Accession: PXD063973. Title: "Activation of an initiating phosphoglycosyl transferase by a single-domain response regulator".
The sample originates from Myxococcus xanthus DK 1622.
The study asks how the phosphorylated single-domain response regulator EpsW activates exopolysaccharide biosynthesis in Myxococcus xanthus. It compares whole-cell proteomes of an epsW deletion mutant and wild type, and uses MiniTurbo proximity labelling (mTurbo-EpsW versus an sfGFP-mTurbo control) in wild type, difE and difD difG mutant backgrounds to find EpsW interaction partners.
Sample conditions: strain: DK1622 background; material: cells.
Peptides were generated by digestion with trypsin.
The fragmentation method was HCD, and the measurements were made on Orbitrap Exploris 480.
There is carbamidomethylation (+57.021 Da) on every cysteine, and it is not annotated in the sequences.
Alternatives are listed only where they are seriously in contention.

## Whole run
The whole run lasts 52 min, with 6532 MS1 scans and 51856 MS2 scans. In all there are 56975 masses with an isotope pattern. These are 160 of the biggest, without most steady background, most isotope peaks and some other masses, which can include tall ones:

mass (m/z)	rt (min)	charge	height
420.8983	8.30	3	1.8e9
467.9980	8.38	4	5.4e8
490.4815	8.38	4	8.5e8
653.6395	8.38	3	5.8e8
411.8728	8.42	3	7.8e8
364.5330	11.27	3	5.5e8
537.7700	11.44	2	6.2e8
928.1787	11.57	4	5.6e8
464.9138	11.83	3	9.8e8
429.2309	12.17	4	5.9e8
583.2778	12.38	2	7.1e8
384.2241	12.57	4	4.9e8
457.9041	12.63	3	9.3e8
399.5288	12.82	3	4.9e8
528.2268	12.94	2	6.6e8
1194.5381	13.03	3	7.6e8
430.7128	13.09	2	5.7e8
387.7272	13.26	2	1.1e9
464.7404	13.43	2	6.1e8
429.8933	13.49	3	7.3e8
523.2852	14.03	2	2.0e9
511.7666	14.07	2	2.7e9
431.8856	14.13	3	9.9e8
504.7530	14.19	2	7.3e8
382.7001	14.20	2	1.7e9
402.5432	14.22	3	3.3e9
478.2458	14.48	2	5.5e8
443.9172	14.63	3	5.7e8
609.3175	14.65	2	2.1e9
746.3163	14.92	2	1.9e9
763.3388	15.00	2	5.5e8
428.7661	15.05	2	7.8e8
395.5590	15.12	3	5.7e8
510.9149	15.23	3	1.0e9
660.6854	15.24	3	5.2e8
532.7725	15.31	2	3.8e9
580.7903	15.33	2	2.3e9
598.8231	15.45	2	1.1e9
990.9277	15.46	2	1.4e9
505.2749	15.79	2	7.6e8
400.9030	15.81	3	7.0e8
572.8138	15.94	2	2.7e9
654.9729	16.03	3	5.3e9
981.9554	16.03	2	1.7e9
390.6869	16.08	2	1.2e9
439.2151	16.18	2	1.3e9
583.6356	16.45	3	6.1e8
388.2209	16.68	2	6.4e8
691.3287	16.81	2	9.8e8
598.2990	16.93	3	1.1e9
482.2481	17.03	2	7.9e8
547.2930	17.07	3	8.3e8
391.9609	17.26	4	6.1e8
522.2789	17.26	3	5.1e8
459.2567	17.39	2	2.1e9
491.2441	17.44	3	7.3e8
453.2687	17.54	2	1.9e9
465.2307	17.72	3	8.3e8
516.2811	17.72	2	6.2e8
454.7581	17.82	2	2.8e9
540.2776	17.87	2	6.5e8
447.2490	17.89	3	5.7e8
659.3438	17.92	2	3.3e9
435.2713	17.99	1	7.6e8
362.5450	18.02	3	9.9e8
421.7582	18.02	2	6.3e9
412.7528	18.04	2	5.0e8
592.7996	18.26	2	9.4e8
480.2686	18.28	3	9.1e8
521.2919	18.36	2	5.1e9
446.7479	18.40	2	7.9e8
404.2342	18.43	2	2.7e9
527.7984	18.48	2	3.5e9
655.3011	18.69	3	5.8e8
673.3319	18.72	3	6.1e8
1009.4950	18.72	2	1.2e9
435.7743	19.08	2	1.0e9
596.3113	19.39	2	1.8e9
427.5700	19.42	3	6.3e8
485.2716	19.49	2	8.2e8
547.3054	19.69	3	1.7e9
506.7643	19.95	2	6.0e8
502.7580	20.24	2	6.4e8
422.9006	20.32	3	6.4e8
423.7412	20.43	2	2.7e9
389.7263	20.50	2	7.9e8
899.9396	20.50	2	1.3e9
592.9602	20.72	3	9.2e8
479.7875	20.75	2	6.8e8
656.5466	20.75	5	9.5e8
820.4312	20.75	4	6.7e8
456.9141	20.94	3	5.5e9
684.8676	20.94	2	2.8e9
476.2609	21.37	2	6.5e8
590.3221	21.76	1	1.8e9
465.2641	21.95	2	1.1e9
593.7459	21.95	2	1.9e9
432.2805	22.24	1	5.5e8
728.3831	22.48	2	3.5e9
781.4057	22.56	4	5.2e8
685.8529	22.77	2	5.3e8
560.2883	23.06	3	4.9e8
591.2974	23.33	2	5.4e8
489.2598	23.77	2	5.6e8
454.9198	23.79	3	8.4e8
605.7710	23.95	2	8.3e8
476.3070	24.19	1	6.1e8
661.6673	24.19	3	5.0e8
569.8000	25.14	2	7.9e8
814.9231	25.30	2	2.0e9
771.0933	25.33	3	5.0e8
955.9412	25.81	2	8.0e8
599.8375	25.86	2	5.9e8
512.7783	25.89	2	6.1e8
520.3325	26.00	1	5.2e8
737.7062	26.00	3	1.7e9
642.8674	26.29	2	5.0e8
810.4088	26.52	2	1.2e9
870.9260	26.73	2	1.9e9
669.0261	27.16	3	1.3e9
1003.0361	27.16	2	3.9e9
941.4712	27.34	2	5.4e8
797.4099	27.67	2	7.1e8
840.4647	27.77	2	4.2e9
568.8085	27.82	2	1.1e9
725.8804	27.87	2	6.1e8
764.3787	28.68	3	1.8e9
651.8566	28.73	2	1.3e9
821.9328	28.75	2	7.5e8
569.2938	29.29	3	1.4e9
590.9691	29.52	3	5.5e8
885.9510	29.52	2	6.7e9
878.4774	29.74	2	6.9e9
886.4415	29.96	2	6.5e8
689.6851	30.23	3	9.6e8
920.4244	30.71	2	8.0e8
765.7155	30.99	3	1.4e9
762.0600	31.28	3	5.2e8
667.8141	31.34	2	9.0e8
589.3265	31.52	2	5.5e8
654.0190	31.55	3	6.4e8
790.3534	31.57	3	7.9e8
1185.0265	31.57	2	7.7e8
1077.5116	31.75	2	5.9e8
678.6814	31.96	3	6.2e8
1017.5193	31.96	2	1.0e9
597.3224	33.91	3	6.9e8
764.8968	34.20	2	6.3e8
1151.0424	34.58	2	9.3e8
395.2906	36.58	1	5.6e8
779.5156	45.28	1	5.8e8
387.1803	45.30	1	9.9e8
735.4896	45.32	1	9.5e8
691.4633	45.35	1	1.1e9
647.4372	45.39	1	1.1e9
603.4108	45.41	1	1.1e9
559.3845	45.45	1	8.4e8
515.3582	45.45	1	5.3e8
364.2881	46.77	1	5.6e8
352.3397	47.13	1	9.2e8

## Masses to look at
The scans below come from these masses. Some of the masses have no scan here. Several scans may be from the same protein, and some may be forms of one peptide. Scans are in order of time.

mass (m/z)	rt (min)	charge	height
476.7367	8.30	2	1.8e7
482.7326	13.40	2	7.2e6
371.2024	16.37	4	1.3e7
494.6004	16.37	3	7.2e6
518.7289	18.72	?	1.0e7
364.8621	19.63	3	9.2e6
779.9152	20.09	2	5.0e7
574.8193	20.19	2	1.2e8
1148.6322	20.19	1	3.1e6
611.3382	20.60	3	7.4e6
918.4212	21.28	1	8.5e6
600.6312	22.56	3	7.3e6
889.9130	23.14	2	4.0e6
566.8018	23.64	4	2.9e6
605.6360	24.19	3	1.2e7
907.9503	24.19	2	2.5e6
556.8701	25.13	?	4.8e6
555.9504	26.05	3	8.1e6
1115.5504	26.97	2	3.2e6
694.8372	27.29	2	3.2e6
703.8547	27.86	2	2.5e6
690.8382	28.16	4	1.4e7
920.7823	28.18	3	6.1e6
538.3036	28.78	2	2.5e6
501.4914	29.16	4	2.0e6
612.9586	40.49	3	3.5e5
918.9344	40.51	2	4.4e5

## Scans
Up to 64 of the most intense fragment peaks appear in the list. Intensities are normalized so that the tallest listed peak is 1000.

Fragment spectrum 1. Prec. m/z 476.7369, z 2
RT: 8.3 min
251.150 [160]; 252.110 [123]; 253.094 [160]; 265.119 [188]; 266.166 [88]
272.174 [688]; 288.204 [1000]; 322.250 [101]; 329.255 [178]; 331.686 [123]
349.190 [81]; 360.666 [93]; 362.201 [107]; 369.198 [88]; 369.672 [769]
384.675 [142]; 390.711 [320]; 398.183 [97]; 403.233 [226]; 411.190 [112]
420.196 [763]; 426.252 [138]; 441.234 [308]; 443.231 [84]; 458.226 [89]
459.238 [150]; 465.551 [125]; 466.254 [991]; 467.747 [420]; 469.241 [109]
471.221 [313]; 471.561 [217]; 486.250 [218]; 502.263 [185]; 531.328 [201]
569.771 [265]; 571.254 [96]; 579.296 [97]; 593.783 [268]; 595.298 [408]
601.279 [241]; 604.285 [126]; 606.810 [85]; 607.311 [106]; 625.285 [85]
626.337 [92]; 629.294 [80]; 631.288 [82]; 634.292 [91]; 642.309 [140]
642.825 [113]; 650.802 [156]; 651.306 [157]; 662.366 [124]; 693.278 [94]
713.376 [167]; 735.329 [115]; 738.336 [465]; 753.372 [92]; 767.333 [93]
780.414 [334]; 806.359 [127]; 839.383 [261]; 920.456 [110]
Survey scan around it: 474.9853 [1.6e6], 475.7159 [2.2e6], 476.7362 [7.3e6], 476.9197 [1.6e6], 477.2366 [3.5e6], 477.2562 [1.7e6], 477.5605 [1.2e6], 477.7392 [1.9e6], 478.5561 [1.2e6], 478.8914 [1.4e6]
Top hit: ITHDHMAK (secure)
From: Adenosylhomocysteinase (ahcY, Q1CY84)
Fragment assignments: 349.190: y3 | 360.666: y6-18^2 | 369.672: y6^2 | 411.190: y7-18^2 | 420.196: y7^2 | 486.250: y4 | 601.279: y5 | 604.285: b5 | 735.329: b6 | 738.336: y6 | 806.359: b7 | 839.383: y7

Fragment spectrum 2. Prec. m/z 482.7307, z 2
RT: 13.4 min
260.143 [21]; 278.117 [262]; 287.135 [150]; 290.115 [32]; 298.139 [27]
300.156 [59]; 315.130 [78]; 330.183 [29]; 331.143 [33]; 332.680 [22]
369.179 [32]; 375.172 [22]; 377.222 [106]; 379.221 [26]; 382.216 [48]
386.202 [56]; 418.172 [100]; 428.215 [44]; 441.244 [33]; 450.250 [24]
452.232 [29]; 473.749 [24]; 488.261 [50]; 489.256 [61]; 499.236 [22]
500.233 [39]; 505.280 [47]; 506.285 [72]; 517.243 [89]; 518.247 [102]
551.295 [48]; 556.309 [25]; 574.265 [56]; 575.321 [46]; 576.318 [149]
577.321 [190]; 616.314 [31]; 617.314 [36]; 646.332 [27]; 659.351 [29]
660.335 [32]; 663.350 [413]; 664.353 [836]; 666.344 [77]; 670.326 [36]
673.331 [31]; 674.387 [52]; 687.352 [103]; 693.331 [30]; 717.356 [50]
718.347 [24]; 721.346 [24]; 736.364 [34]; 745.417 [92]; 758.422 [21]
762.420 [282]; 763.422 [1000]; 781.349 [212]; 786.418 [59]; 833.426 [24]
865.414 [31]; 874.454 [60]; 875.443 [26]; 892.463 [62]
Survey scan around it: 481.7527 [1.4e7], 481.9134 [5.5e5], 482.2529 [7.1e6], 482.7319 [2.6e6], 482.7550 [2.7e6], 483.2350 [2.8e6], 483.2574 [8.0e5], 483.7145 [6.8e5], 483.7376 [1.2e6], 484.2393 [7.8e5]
Top hit: MKDQAIVC (probable)
From: Adenosylhomocysteinase (ahcY, Q1CY84)
Fragment assignments: 260.143: b2 | 278.117: y2 | 375.172: b3 | 574.265: b5 | 659.351: a6 | 670.326: b6-17 | 687.352: b6 | 758.422: a7 | 786.418: b7 | 833.426: y7

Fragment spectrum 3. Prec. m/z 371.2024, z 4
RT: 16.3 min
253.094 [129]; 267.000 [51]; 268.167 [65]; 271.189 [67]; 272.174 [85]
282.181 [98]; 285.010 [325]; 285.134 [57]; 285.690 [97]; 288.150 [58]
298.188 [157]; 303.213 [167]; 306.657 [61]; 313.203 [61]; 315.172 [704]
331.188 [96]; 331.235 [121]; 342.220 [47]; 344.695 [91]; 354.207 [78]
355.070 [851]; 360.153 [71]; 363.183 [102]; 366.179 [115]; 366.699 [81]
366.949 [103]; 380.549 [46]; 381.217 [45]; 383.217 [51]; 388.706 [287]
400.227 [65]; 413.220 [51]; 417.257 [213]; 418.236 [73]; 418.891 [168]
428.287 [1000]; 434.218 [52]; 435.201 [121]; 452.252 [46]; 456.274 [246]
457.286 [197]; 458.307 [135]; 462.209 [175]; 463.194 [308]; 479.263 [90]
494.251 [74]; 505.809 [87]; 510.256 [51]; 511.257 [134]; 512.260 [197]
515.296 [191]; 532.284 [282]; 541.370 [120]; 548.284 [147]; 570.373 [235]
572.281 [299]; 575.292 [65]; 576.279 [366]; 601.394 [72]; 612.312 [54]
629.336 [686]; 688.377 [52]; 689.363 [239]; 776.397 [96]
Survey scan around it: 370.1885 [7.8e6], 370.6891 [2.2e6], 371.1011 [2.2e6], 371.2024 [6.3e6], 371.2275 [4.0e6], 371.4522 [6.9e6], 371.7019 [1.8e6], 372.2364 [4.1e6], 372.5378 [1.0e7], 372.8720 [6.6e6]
Top hit: QVDHIIFPDNKR (secure)
From: Adenosylhomocysteinase (ahcY, Q1CY84)
Fragment assignments: 253.094: int(DH) | 288.150: b5-18^2 | 303.213: y2 | 306.657: y5-17^2 | 315.172: y5^2 | 344.695: b6-18^2 | 360.153: int(FPD) | 366.179: int(DHI) | 366.699: parent-18^4 | 366.949: parent-17^4 | 380.549: y9^3 | 388.706: y6^2 | 400.227: y3-17 | 417.257: y3 | 418.891: y10^3 | 462.209: b4-18 | 463.194: b4-17 | 479.263: int(DHII) | 532.284: y4 | 575.292: b5-18 | 576.279: b5-17 | 612.312: y5-17 | 629.336: y5 | 688.377: b6-18 | 689.363: b6-17 | 776.397: y6

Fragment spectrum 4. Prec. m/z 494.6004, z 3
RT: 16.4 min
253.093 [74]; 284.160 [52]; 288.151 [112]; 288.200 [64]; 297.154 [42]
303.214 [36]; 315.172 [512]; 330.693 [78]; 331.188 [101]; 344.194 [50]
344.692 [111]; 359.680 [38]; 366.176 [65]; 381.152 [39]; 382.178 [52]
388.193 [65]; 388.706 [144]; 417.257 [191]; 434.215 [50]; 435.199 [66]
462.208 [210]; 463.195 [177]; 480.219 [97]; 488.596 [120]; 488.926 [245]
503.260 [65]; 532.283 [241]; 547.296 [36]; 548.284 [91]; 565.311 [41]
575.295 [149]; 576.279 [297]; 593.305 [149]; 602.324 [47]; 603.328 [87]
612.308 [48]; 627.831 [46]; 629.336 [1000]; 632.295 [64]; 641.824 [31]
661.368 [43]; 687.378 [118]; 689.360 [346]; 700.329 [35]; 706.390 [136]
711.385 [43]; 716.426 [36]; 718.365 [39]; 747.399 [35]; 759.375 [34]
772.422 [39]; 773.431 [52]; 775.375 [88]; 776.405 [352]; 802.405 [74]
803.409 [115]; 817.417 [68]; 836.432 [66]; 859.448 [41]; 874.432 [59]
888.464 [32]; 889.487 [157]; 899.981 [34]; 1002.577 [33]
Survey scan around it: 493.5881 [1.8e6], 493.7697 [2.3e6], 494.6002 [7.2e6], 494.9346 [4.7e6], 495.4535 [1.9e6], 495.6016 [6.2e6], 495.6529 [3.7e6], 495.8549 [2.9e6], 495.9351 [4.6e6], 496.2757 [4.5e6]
Same neutral mass as scan 3, in a different charge state and at about the same time. Shared peaks include scan 3's y2, y3, y4, y5, y5^2, y6 and y6^2.
Top hit: QVDHIIFPDNKR (secure)
From: Adenosylhomocysteinase (ahcY, Q1CY84)
Fragment assignments: 253.093: int(DH) | 288.151: b5-18^2 | 297.154: b5^2 | 303.214: y2 | 315.172: y5^2 | 344.692: b6-18^2 | 366.176: int(DHI) | 388.706: y6^2 | 417.257: y3 | 462.208: b4-18 | 463.195: b4-17 | 480.219: b4 | 488.596: parent-18^3 | 488.926: parent-17^3 | 532.283: y4 | 565.311: a5 | 575.295: b5-18 | 576.279: b5-17 | 593.305: b5 | 612.308: y5-17 | 627.831: y10^2 | 629.336: y5 | 689.360: b6-17 | 706.390: b6 | 759.375: y6-17 | 776.405: y6 | 836.432: b7-17 | 889.487: y7 | 1002.577: y8

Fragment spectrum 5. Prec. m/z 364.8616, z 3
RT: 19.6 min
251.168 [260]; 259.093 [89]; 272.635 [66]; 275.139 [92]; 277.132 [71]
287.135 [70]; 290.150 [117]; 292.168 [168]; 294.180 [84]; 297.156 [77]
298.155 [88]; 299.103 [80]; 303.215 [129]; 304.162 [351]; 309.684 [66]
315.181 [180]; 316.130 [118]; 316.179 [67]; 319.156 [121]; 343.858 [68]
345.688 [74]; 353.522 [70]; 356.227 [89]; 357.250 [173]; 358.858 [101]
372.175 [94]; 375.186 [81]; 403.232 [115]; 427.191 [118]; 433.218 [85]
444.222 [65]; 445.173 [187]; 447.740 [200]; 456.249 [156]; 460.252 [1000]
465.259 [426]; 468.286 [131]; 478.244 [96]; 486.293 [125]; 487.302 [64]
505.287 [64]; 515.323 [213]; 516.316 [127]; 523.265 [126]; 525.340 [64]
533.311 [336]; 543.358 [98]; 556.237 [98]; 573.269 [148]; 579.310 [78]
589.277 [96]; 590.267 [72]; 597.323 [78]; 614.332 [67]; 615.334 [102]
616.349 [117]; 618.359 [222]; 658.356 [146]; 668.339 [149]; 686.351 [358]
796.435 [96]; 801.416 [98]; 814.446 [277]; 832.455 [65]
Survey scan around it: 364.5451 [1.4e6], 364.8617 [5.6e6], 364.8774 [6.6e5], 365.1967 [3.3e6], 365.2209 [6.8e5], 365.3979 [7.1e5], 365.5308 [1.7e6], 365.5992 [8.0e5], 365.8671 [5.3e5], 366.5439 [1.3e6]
Top hit: YKWEEIKP (secure)
From: Adenosylhomocysteinase (ahcY, Q1CY84)
Fragment assignments: 275.139: b2-17 | 292.168: b2 | 357.250: y3 | 358.858: parent-18^3 | 372.175: int(EEI) | 444.222: int(KWE) | 445.173: int(WEE) | 456.249: y7-18^2 | 465.259: y7^2 | 468.286: y4-18 | 478.244: b3 | 486.293: y4 | 573.269: int(KWEE) | 589.277: b4-18 | 590.267: b4-17 | 597.323: y5-18 | 615.334: y5 | 801.416: y6

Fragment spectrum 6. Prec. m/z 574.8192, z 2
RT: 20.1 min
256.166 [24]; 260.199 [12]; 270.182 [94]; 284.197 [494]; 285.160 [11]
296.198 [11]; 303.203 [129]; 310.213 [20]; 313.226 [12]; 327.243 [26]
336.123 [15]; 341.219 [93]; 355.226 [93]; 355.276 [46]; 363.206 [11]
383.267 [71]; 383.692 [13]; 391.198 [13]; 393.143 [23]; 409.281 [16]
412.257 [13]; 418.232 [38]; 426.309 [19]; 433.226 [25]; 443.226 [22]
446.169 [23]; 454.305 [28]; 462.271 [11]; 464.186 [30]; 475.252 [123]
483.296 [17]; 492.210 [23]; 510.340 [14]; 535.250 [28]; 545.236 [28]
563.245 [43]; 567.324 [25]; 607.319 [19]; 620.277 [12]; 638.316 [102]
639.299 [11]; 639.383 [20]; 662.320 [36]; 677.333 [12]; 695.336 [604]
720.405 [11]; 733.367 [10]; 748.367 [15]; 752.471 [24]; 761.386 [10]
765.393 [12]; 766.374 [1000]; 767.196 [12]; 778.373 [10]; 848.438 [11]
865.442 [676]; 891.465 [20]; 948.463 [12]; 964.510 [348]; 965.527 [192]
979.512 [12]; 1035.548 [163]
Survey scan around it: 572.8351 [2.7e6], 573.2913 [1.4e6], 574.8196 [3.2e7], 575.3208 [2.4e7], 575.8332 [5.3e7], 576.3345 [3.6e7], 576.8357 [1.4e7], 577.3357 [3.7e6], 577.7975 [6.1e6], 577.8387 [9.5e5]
Top hit: IAVVAGYGDVGK (secure)
From: Adenosylhomocysteinase (ahcY, Q1CY84)
Fragment assignments: 270.182: int(AVV) | 284.197: b3 | 303.203: y3 | 341.219: int(AVVA) | 383.267: b4 | 383.692: y8^2 | 391.198: int(VAGY) | 393.143: int(GYGD) | 418.232: y4 | 426.309: a5 | 433.226: y9^2 | 454.305: b5 | 475.252: y5 | 638.316: y6 | 677.333: y7-18 | 695.336: y7 | 748.367: y8-18 | 766.374: y8 | 865.442: y9 | 964.510: y10 | 1035.548: y11

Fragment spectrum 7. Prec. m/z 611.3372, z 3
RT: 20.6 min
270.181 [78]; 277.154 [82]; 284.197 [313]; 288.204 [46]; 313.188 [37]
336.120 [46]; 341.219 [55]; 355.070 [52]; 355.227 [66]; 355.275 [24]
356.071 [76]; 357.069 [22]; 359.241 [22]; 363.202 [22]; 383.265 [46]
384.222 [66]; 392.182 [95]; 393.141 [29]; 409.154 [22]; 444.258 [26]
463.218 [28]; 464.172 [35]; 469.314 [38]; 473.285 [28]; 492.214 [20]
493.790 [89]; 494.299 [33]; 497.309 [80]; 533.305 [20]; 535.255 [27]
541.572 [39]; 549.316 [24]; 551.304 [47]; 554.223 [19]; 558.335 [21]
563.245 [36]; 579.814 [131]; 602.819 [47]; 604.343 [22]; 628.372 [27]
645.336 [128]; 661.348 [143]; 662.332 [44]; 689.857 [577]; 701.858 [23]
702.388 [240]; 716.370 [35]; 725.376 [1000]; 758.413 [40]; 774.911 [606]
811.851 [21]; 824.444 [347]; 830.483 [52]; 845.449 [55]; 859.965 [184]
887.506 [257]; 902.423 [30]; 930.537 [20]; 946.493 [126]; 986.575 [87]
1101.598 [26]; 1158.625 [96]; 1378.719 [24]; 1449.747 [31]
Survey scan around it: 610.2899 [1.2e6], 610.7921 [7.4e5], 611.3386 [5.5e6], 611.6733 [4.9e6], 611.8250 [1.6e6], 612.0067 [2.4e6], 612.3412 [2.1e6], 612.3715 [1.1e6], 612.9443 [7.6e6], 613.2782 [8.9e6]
Against scan 6, the neutral mass is about 683.37 Da heavier. The peaks in common include that scan's b3 and b4. Moved by the same mass: scan 6's y3 to 986.575 (y10 here), y4 to 1101.598 (y11 here), y5 to 1158.625 (y12 here), y7 to 1378.719 (y14 here), y8 to 1449.747 (y15 here).
Top hit: IAVVAGYGDVGKGSAQALR (secure)
From: Adenosylhomocysteinase (ahcY, Q1CY84)
Fragment assignments: 270.181: int(AVV) | 284.197: b3 | 288.204: y2 | 313.188: int(QAL) | 336.120: int(YGD) | 341.219: int(AVVA) | 359.241: y3 | 383.265: b4 | 384.222: int(AQAL) | 393.141: int(GYGD) | 444.258: y9^2 | 493.790: y10^2 | 551.304: y11^2 | 558.335: y5 | 579.814: y12^2 | 661.348: y13^2 | 689.857: y14^2 | 702.388: y7 | 716.370: y15-18^2 | 725.376: y15^2 | 774.911: y16^2 | 824.444: y17^2 | 830.483: y8 | 859.965: y18^2 | 887.506: y9 | 986.575: y10 | 1101.598: y11 | 1158.625: y12 | 1378.719: y14 | 1449.747: y15

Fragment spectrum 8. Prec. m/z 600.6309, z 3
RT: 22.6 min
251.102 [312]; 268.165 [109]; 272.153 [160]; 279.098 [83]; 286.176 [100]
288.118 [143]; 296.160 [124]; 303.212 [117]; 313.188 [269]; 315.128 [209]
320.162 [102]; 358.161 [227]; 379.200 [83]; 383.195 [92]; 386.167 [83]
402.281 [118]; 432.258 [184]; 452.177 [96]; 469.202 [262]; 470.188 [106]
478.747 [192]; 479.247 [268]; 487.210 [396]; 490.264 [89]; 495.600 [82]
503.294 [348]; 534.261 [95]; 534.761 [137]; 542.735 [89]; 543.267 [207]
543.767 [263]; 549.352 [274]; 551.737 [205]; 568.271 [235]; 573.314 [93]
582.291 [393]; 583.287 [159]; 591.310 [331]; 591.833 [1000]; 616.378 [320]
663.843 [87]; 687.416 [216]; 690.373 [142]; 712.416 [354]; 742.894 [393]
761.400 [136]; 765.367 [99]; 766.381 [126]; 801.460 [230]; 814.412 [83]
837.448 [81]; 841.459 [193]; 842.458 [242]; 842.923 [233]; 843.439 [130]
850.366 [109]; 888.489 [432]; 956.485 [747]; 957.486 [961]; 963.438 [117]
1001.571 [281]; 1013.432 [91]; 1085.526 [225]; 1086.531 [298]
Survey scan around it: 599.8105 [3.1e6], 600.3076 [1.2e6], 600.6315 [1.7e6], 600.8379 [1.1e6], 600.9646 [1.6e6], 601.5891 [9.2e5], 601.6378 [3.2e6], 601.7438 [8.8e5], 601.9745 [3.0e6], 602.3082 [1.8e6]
Top hit: DYAADKADIFVTATGNK (probable)
From: Adenosylhomocysteinase (ahcY, Q1CY84)
Fragment assignments: 251.102: a2 | 279.098: b2 | 296.160: y6^2 | 490.264: y5 | 591.310: y6 | 690.373: y7 | 761.400: y15^2 | 837.448: y8 | 842.923: y16^2 | 850.366: b8 | 963.438: b9

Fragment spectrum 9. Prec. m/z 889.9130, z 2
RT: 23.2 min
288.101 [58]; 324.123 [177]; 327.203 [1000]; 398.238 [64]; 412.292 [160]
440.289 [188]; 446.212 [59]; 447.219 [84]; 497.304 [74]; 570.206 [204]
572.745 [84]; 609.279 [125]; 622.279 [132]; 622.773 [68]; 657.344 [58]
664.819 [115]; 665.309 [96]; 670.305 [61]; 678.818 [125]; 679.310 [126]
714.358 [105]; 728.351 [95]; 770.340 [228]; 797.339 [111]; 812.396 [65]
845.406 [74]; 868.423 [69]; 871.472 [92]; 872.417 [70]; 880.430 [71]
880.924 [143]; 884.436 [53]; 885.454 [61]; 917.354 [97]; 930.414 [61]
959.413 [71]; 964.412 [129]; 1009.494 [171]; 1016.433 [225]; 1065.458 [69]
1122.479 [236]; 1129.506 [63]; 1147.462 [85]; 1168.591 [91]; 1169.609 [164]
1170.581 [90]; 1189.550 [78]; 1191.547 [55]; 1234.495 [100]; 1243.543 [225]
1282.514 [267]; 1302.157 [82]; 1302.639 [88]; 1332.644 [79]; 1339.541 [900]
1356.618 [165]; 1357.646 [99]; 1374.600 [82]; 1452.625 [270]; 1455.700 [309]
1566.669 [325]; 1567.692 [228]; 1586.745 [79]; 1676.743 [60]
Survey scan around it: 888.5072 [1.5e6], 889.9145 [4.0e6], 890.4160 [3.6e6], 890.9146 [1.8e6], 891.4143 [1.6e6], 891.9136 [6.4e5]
Top hit: LVNLGCGTGHPSYVMSS (secure)
From: Adenosylhomocysteinase (ahcY, Q1CY84)
Fragment assignments: 324.123: y3 | 327.203: b3 | 412.292: a4 | 440.289: b4 | 447.219: int(PSYV) | 497.304: b5 | 657.344: b6 | 670.305: b13-17^2 | 678.818: b13^2 | 714.358: b7 | 728.351: b14^2 | 770.340: y7 | 872.417: b9 | 880.924: parent-18^2 | 964.412: y9 | 1009.494: b10 | 1065.458: y10 | 1122.479: y11 | 1282.514: y12 | 1339.541: y13 | 1356.618: b13 | 1452.625: y14 | 1455.700: b14 | 1566.669: y15 | 1586.745: b15

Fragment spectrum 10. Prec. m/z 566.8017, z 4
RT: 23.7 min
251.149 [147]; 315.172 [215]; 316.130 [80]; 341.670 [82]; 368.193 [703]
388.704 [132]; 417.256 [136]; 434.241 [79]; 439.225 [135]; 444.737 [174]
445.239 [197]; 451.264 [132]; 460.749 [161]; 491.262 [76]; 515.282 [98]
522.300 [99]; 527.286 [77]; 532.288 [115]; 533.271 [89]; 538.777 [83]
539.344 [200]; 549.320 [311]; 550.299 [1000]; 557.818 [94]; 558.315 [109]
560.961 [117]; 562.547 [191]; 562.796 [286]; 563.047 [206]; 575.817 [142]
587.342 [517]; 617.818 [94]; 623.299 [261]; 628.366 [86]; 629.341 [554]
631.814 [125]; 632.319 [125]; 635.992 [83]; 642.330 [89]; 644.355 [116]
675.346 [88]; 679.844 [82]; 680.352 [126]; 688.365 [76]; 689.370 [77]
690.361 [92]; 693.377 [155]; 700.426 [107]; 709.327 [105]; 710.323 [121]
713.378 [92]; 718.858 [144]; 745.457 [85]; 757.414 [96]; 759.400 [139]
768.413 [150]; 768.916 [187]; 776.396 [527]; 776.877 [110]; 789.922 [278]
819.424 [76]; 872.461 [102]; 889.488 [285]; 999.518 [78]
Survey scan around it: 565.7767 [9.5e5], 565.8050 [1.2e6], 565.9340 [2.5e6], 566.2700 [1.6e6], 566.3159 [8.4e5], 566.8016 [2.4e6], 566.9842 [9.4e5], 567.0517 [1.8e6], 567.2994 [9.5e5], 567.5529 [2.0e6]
Compared with scan 3, the neutral mass is about 782.40 Da heavier. Shared peaks include that scan's y3, y4, y5, y5^2, y6 and y6^2.
Top hit: WEEIKPQVDHIIFPDNKR (secure)
From: Adenosylhomocysteinase (ahcY, Q1CY84)
Fragment assignments: 315.172: y5^2 | 316.130: b2 | 388.704: y6^2 | 417.256: y3 | 532.288: y4 | 562.547: parent-17^4 | 562.796: parent-17^4 13C | 563.047: parent-17^4 13C2 | 623.299: b10-17^2 | 629.341: y5 | 631.814: b10^2 | 632.319: b10^2 13C | 679.844: b11-17^2 | 688.365: b11^2 | 690.361: int(PQVDHI) | 693.377: y17^3 | 776.396: y6 | 789.922: y13^2 | 872.461: y7-17 | 889.488: y7

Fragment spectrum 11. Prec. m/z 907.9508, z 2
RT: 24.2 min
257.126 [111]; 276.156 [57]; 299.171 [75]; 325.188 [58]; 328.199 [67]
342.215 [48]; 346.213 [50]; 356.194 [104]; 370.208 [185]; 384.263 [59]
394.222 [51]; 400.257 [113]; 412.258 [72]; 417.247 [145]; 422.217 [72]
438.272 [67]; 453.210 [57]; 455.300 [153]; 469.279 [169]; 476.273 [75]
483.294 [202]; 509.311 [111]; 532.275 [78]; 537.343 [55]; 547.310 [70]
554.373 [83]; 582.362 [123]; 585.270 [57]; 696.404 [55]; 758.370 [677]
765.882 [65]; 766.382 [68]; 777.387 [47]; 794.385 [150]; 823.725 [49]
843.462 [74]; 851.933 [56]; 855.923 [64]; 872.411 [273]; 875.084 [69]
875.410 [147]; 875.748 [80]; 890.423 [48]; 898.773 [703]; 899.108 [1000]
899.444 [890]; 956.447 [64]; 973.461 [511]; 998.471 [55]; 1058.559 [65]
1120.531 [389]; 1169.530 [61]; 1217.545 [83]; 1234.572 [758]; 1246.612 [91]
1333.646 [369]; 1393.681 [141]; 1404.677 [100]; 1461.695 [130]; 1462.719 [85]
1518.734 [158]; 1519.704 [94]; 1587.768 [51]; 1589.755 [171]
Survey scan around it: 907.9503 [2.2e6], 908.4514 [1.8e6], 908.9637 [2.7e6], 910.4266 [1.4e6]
Top hit: NIGHFDNEIEVASLEK (probable)
From: Adenosylhomocysteinase (ahcY, Q1CY84)
Fragment assignments: 276.156: y2 | 394.222: a4 | 422.217: b4 | 476.273: y4 | 547.310: y5 | 585.270: b10^2 | 765.882: y13^2 | 766.382: y13^2 13C | 794.385: y14^2 | 899.444: parent-17^2 | 1169.530: b10 | 1246.612: y11 | 1393.681: y12 | 1587.768: y14

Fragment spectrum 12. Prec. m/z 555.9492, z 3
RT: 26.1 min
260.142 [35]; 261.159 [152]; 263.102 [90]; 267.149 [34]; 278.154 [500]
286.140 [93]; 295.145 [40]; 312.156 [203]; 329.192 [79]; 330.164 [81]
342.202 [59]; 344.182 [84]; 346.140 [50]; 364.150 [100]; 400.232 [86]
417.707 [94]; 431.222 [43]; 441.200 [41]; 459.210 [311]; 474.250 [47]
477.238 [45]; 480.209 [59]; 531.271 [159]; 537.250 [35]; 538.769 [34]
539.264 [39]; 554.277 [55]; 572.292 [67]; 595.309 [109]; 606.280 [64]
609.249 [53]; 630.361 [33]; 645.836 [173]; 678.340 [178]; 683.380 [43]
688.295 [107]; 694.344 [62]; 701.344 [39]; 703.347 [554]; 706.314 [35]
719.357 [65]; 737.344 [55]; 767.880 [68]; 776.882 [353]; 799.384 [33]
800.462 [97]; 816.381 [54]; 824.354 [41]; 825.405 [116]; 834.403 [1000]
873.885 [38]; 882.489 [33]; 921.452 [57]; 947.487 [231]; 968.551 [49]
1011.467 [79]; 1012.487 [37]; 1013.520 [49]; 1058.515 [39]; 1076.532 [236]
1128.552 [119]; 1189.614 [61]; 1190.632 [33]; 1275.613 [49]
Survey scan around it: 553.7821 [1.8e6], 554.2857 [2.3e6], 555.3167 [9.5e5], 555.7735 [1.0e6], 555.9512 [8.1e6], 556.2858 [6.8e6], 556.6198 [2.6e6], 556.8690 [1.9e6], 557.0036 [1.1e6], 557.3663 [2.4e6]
Top hit: LFDTLEIPKESDMK (secure)
From: Uncharacterized protein (MXAN_5288, Q1D1N3)
Fragment assignments: 260.142: y2-18 | 261.159: b2 | 263.102: int(FD) | 278.154: y2 | 312.156: int(DTL-18) | 330.164: int(DTL) | 344.182: int(TLE) | 346.140: int(FDT-18) | 364.150: int(FDT) | 417.707: y7^2 | 459.210: int(DTLE) | 474.250: y8^2 | 477.238: b4 | 480.209: y4 | 538.769: y9^2 | 595.309: y10^2 | 609.249: y5 | 645.836: y11^2 | 688.295: int(PKESDM) | 694.344: y12-18^2 | 701.344: b6-18 | 703.347: y12^2 | 719.357: b6 | 737.344: y6 | 767.880: y13-18^2 | 776.882: y13^2 | 816.381: y7-18 | 834.403: y7 | 947.487: y8 | 1058.515: y9-18 | 1076.532: y9 | 1189.614: y10
Likely interfering peptide: VGEFFMAPGR (2+), giving 286.140: b3 | 329.192: y3 | 400.232: y4 | 531.271: y5 | 678.340: y6 | 825.405: y7 | 1011.467: y9

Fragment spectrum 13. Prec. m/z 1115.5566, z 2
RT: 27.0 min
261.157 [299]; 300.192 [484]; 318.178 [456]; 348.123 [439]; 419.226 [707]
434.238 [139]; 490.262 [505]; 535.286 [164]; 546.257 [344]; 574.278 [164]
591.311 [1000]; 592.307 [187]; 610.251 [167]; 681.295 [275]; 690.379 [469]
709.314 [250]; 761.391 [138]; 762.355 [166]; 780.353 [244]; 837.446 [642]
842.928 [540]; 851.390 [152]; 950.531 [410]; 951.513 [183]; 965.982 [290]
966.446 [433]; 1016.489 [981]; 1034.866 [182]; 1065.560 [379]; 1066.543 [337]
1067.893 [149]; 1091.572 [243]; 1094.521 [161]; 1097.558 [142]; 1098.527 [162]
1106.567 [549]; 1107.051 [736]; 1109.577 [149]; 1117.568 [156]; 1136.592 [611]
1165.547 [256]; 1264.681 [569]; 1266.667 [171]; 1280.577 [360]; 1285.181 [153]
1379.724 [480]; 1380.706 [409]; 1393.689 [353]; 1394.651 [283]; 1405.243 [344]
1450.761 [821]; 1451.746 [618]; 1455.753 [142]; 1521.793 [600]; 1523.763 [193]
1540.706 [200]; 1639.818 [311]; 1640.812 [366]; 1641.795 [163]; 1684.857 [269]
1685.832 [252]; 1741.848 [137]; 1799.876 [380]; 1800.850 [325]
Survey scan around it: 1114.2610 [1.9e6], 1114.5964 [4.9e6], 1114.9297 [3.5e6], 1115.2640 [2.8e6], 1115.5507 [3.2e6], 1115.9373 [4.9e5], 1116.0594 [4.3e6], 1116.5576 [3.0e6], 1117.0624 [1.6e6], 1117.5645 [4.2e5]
Against scan 8, this peptide measures about 430.23 Da heavier. Shared peaks include scan 8's y5, y6, y7, y8, y15^2 and y16^2. Moved by the same mass: scan 8's b2 to 709.314 (b6 here), b8 to 1280.577 (b12 here), b9 to 1393.689 (b13 here).
Top hit: VVTMDYAADKADIFVTATGNK (secure)
From: Adenosylhomocysteinase (ahcY, Q1CY84)
Fragment assignments: 261.157: y2 | 300.192: b3 | 318.178: y3 | 348.123: int(TMD) | 419.226: y4 | 490.262: y5 | 546.257: b5 | 574.278: y6-17 | 591.311: y6 | 690.379: y7 | 709.314: b6 | 761.391: y15^2 | 762.355: b7-18 | 780.353: b7 | 837.446: y8 | 842.928: y16^2 | 851.390: b8 | 950.531: y9 | 965.982: y18^2 | 1016.489: y19^2 | 1065.560: y10 | 1094.521: b10 | 1106.567: parent-18^2 | 1107.051: parent-17^2 | 1136.592: y11 | 1165.547: b11 | 1264.681: y12 | 1280.577: b12 | 1379.724: y13 | 1393.689: b13 | 1450.761: y14 | 1521.793: y15 | 1540.706: b14 | 1639.818: b15 | 1640.812: b15 13C | 1684.857: y16 | 1799.876: y17

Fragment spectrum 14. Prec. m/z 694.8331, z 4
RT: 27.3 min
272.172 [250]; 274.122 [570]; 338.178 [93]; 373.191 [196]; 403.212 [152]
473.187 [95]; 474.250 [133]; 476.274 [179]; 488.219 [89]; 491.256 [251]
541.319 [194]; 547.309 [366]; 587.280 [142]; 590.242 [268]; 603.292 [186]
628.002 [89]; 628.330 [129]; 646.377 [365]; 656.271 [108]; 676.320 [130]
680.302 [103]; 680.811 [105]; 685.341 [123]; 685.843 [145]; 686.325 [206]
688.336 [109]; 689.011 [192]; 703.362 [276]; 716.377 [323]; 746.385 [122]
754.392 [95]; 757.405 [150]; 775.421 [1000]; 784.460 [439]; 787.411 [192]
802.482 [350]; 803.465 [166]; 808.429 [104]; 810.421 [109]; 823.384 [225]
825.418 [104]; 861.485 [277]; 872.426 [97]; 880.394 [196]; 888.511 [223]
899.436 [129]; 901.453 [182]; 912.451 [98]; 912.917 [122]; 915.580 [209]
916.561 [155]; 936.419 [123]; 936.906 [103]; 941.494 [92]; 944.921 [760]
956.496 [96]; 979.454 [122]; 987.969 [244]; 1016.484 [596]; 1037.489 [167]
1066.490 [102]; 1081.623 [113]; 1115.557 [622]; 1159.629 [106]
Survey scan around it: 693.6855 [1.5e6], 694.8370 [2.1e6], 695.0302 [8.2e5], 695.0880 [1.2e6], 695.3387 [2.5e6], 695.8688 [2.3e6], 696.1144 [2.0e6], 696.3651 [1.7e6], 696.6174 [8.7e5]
Top hit: M[Oxidation]KDQAIVCNIGHFDNEIEVASLEK (probable)
From: Adenosylhomocysteinase (ahcY, Q1CY84)
Fragment assignments: 476.274: y4 | 547.309: y5 | 646.377: y6 | 685.341: b6-18 | 686.325: b6-17 | 688.336: y12-18^2 | 757.405: y7-18 | 775.421: y7 | 823.384: b14^2 | 880.394: b15^2 | 888.511: y8 | 899.436: y16-17^2 | 936.419: b16-17^2 | 944.921: b16^2 | 979.454: y17-17^2 | 987.969: y17^2 | 1037.489: y18^2
Likely interfering peptide: CLVDNALEAMPR (2+), giving 272.172: y2 | 274.122: b2 | 373.191: b3 | 403.212: y3 | 474.250: y4 | 488.219: b4 | 603.292: y5 | 716.377: y6 | 787.411: y7 | 901.453: y8 | 1016.484: y9 | 1115.557: y10

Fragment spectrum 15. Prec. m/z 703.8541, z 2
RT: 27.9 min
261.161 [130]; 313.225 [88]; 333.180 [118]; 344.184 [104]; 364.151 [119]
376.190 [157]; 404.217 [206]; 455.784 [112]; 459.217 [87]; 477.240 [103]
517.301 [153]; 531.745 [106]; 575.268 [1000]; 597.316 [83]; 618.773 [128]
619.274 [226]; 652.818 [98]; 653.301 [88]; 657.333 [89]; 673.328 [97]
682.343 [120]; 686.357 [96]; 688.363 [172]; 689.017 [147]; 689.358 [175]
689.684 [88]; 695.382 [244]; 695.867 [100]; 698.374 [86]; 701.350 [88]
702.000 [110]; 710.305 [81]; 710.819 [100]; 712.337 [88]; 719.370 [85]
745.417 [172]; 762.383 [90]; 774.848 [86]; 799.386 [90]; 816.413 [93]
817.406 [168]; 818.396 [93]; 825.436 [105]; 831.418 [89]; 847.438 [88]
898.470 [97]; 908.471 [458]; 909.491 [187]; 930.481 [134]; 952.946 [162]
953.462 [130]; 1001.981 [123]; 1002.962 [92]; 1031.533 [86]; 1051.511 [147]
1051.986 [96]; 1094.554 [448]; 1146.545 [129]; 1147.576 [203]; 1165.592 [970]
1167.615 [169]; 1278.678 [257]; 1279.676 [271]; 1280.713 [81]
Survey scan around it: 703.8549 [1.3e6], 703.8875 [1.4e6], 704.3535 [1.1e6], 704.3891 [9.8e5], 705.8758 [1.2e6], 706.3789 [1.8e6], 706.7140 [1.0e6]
Compared with scan 12, the neutral mass is about 259.13 Da lighter. Recurring here: that scan's b2, b4 and b6. Shifted by that mass: scan 12's y7 to 575.268 (y5 here), y8 to 688.363 (y6 here), y9 to 817.406 (y7 here), y10 to 930.481 (y8 here).
Top hit: LFDTLEIPKESD (secure)
From: Uncharacterized protein (MXAN_5288, Q1D1N3)
Fragment assignments: 261.161: b2 | 344.184: int(TLE) | 364.151: int(FDT) | 376.190: b3 | 459.217: b4-18 | 477.240: b4 | 575.268: y5 | 688.363: y6 | 701.350: b6-18 | 719.370: b6 | 799.386: y7-18 | 817.406: y7 | 930.481: y8 | 1031.533: y9 | 1146.545: y10

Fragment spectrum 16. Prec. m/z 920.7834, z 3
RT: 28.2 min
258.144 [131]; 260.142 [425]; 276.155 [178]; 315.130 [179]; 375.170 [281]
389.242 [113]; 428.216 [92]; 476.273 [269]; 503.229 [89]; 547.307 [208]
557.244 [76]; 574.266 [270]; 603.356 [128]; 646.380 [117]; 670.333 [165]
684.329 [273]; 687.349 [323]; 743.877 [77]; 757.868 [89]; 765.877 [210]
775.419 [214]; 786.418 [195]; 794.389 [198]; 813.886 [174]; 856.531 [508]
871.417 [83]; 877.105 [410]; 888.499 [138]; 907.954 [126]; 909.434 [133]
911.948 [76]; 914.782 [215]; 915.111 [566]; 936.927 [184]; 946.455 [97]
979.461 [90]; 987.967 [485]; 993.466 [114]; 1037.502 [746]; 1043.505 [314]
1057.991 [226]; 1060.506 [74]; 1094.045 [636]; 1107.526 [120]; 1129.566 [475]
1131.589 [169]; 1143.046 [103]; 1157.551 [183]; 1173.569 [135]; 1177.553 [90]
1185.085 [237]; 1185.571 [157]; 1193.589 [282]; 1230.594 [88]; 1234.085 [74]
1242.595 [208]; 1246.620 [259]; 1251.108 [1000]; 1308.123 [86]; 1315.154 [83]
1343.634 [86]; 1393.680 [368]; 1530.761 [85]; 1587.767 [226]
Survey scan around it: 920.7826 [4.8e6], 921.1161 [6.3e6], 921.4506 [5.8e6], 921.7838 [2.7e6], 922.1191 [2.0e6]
Compared with scan 14, the neutral mass is about 15.97 Da lighter. The peaks in common include scan 14's y4, y5, y6, y7, y8, y17^2 and y18^2. Moved by the same mass, divided by the ion's charge: that scan's b16^2 to 936.927.
Top hit: MKDQAIVCNIGHFDNEIEVASLEK (secure)
From: Adenosylhomocysteinase (ahcY, Q1CY84)
Fragment assignments: 258.144: y2-18 | 260.142: b2 | 276.155: y2 | 315.130: int(DQA) | 375.170: b3 | 389.242: y3 | 428.216: int(DQAI) | 476.273: y4 | 503.229: b4 | 547.307: y5 | 557.244: b5-17 | 574.266: b5 | 646.380: y6 | 670.333: b6-17 | 684.329: b12^2 | 687.349: b6 | 757.868: b13^2 | 765.877: y13^2 | 775.419: y7 | 786.418: b7 | 794.389: y14^2 | 877.105: y23^3 | 888.499: y8 | 907.954: y16^2 | 914.782: parent-18^3 | 915.111: parent-17^3 | 936.927: b16^2 | 946.455: b8 | 979.461: y17-17^2 | 987.967: y17^2 | 993.466: b17^2 | 1037.502: y18^2 | 1057.991: b18^2 | 1060.506: b9 | 1094.045: y19^2 | 1107.526: b19^2 | 1129.566: y20^2 | 1131.589: y10 | 1143.046: b20^2 | 1173.569: b10 | 1177.553: b21-18^2 | 1185.085: y21-17^2 | 1193.589: y21^2 | 1230.594: b11 | 1234.085: b22-18^2 | 1242.595: y22-17^2 | 1246.620: y11 | 1251.108: y22^2 | 1315.154: y23^2 | 1393.680: y12 | 1530.761: y13 | 1587.767: y14

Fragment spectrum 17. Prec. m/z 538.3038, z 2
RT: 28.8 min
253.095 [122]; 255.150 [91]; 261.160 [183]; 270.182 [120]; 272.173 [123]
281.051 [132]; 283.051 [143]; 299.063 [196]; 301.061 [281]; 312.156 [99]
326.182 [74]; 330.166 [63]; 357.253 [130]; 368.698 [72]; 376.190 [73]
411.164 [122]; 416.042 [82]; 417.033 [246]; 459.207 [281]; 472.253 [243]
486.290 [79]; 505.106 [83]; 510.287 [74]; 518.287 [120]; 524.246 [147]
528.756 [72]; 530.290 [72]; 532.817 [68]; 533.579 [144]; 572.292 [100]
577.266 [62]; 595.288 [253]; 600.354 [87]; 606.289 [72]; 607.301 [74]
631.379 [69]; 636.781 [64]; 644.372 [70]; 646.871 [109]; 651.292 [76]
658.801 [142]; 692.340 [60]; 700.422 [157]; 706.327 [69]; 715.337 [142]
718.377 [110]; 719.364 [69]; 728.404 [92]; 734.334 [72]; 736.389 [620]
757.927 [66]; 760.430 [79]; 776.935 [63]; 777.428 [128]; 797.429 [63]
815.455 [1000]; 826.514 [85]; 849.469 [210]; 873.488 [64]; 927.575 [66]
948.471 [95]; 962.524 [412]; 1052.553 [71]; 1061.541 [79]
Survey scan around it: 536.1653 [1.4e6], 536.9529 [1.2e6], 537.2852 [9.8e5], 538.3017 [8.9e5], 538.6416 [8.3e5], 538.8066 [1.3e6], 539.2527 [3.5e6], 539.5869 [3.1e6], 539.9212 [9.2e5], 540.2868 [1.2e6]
Compared with scan 15, this peptide measures about 331.10 Da lighter. Shared peaks include that scan's b2, b3 and b6. Shifted by that mass: that scan's y6 to 357.253 (y3 here), y9 to 700.422 (y6 here), y10 to 815.455 (y7 here).
Top hit: LFDTLEIPK (secure)
From: Uncharacterized protein (MXAN_5288, Q1D1N3)
Fragment assignments: 261.160: b2 | 312.156: int(DTL-18) | 330.166: int(DTL) | 357.253: y3 | 376.190: b3 | 459.207: int(DTLE) | 486.290: y4 | 700.422: y6 | 719.364: b6 | 797.429: y7-18 | 815.455: y7 | 962.524: y8
Likely interfering peptide: SHADLAPYIDHTLLKPEAR (4+), giving 411.164: b4 | 472.253: y4 | 524.246: b5 | 595.288: b6 | 692.340: b7 | 826.514: y7

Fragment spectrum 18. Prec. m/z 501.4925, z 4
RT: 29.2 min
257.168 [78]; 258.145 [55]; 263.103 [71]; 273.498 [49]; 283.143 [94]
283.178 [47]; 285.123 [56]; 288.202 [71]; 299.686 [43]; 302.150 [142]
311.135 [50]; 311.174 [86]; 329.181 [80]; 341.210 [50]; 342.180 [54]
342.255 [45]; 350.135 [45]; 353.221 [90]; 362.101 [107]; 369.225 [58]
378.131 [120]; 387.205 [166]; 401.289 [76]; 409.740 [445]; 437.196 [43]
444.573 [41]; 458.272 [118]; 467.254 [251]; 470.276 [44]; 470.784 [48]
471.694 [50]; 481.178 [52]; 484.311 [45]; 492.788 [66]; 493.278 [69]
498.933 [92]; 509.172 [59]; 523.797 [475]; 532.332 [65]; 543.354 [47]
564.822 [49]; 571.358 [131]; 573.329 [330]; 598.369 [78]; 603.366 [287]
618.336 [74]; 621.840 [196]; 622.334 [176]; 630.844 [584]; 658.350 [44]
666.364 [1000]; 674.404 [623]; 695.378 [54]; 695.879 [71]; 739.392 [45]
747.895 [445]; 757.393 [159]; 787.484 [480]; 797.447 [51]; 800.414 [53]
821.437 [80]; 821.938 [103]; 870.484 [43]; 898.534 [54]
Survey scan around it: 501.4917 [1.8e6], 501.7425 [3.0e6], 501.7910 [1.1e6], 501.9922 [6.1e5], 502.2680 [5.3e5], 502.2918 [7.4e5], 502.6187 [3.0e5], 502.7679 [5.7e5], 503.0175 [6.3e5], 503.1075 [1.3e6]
Top hit: MDDFYADVLDHVGRPPR (secure)
From: Uncharacterized protein (MXAN_5288, Q1D1N3)
Fragment assignments: 263.103: int(DF) | 273.498: y7^3 | 341.210: y6^2 | 350.135: int(YAD) | 362.101: b3 | 369.225: y3 | 378.131: int(DDF) | 409.740: y7^2 | 444.573: y12^3 | 467.254: y8^2 | 481.178: a4 | 498.933: y13^3 | 509.172: b4 | 523.797: y9^2 | 564.822: y10-17^2 | 573.329: y10^2 | 621.840: y11-18^2 | 622.334: y11-17^2 | 630.844: y11^2 | 666.364: y12^2 | 747.895: y13^2 | 821.437: y14^2 | 821.938: y14^2 13C
Likely interfering peptide: NTLAAMLIR (2+), giving 288.202: y2 | 329.181: b3 | 401.289: y3 | 603.366: y5 | 674.404: y6 | 787.484: y7

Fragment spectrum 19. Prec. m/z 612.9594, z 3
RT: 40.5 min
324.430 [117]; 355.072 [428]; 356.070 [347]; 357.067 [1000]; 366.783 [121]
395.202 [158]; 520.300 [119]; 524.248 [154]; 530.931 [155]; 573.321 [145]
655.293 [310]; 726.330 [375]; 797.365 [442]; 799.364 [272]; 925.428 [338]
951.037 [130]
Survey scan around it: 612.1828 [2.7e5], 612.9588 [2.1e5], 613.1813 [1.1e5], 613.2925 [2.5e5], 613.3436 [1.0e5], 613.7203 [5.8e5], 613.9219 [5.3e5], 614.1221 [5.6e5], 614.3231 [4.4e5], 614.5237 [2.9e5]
Top hit: EIDPICALQAAMEGYR (probable)
From: Adenosylhomocysteinase (ahcY, Q1CY84)
Fragment assignments: 395.202: y3 | 524.248: y4 | 655.293: y5 | 726.330: y6 | 797.365: y7 | 799.364: b7 | 925.428: y8

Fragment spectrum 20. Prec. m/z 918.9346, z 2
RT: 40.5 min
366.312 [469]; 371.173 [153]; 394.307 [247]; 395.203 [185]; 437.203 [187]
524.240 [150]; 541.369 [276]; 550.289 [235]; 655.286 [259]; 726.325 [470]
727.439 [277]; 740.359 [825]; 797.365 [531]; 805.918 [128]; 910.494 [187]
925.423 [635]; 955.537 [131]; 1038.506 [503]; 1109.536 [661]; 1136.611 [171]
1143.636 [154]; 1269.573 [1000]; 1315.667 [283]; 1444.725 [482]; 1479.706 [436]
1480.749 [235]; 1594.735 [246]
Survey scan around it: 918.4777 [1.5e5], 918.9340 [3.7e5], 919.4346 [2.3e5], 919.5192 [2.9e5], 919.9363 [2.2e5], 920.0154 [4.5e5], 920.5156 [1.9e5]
The same neutral mass as scan 19, in a different charge state and at about the same time. Recurring here: that scan's y3, y4, y5, y6, y7 and y8.
Top hit: EIDPICALQAAMEGYR (secure)
From: Adenosylhomocysteinase (ahcY, Q1CY84)
Fragment assignments: 371.173: int(PIC) | 395.203: y3 | 437.203: b4-18 | 524.240: y4 | 550.289: b5-18 | 655.286: y5 | 726.325: y6 | 740.359: y13^2 | 797.365: y7 | 925.423: y8 | 1038.506: y9 | 1109.536: y10 | 1269.573: y11 | 1479.706: y13 | 1594.735: y14

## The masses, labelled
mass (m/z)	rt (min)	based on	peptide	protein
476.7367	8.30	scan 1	ITHDHMAK	ahcY
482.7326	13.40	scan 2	MKDQAIVC	ahcY
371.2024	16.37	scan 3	QVDHIIFPDNKR	ahcY
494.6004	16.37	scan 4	QVDHIIFPDNKR	ahcY
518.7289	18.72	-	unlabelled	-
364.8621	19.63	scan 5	YKWEEIKP	ahcY
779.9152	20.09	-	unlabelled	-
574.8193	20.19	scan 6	IAVVAGYGDVGK	ahcY
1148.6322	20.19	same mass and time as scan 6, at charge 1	IAVVAGYGDVGK	ahcY
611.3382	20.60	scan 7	IAVVAGYGDVGKGSAQALR	ahcY
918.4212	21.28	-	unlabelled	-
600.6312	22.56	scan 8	DYAADKADIFVTATGNK	ahcY
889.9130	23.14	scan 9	LVNLGCGTGHPSYVMSS	ahcY
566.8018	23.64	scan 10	WEEIKPQVDHIIFPDNKR	ahcY
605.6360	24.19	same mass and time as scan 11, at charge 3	NIGHFDNEIEVASLEK	ahcY
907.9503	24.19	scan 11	NIGHFDNEIEVASLEK	ahcY
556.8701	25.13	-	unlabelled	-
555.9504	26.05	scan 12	LFDTLEIPKESDMK	Uncharacterized protein (Q1D1N3)
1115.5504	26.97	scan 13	VVTMDYAADKADIFVTATGNK	ahcY
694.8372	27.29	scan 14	M[Oxidation]KDQAIVCNIGHFDNEIEVASLEK	ahcY
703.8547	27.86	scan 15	LFDTLEIPKESD	Uncharacterized protein (Q1D1N3)
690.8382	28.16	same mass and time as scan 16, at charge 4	MKDQAIVCNIGHFDNEIEVASLEK	ahcY
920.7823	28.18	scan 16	MKDQAIVCNIGHFDNEIEVASLEK	ahcY
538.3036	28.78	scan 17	LFDTLEIPK	Uncharacterized protein (Q1D1N3)
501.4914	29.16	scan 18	MDDFYADVLDHVGRPPR	Uncharacterized protein (Q1D1N3)
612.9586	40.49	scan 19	EIDPICALQAAMEGYR	ahcY
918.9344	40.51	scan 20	EIDPICALQAAMEGYR	ahcY

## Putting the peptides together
- Scans 1, 2, 3, 4, 5, 6, 7, 8, 9, 10, 11, 13, 14, 16, 19 and 20: 13 peptides of Adenosylhomocysteinase (ahcY, Q1CY84). These scans cover residues 260-278, 288-324, 327-378 and 387-403 of its 476 residues.
- Scans 12, 15, 17 and 18: 4 peptides of Uncharacterized protein (MXAN_5288, Q1D1N3). These scans cover residues 85-101 and 206-219 of its 356 residues.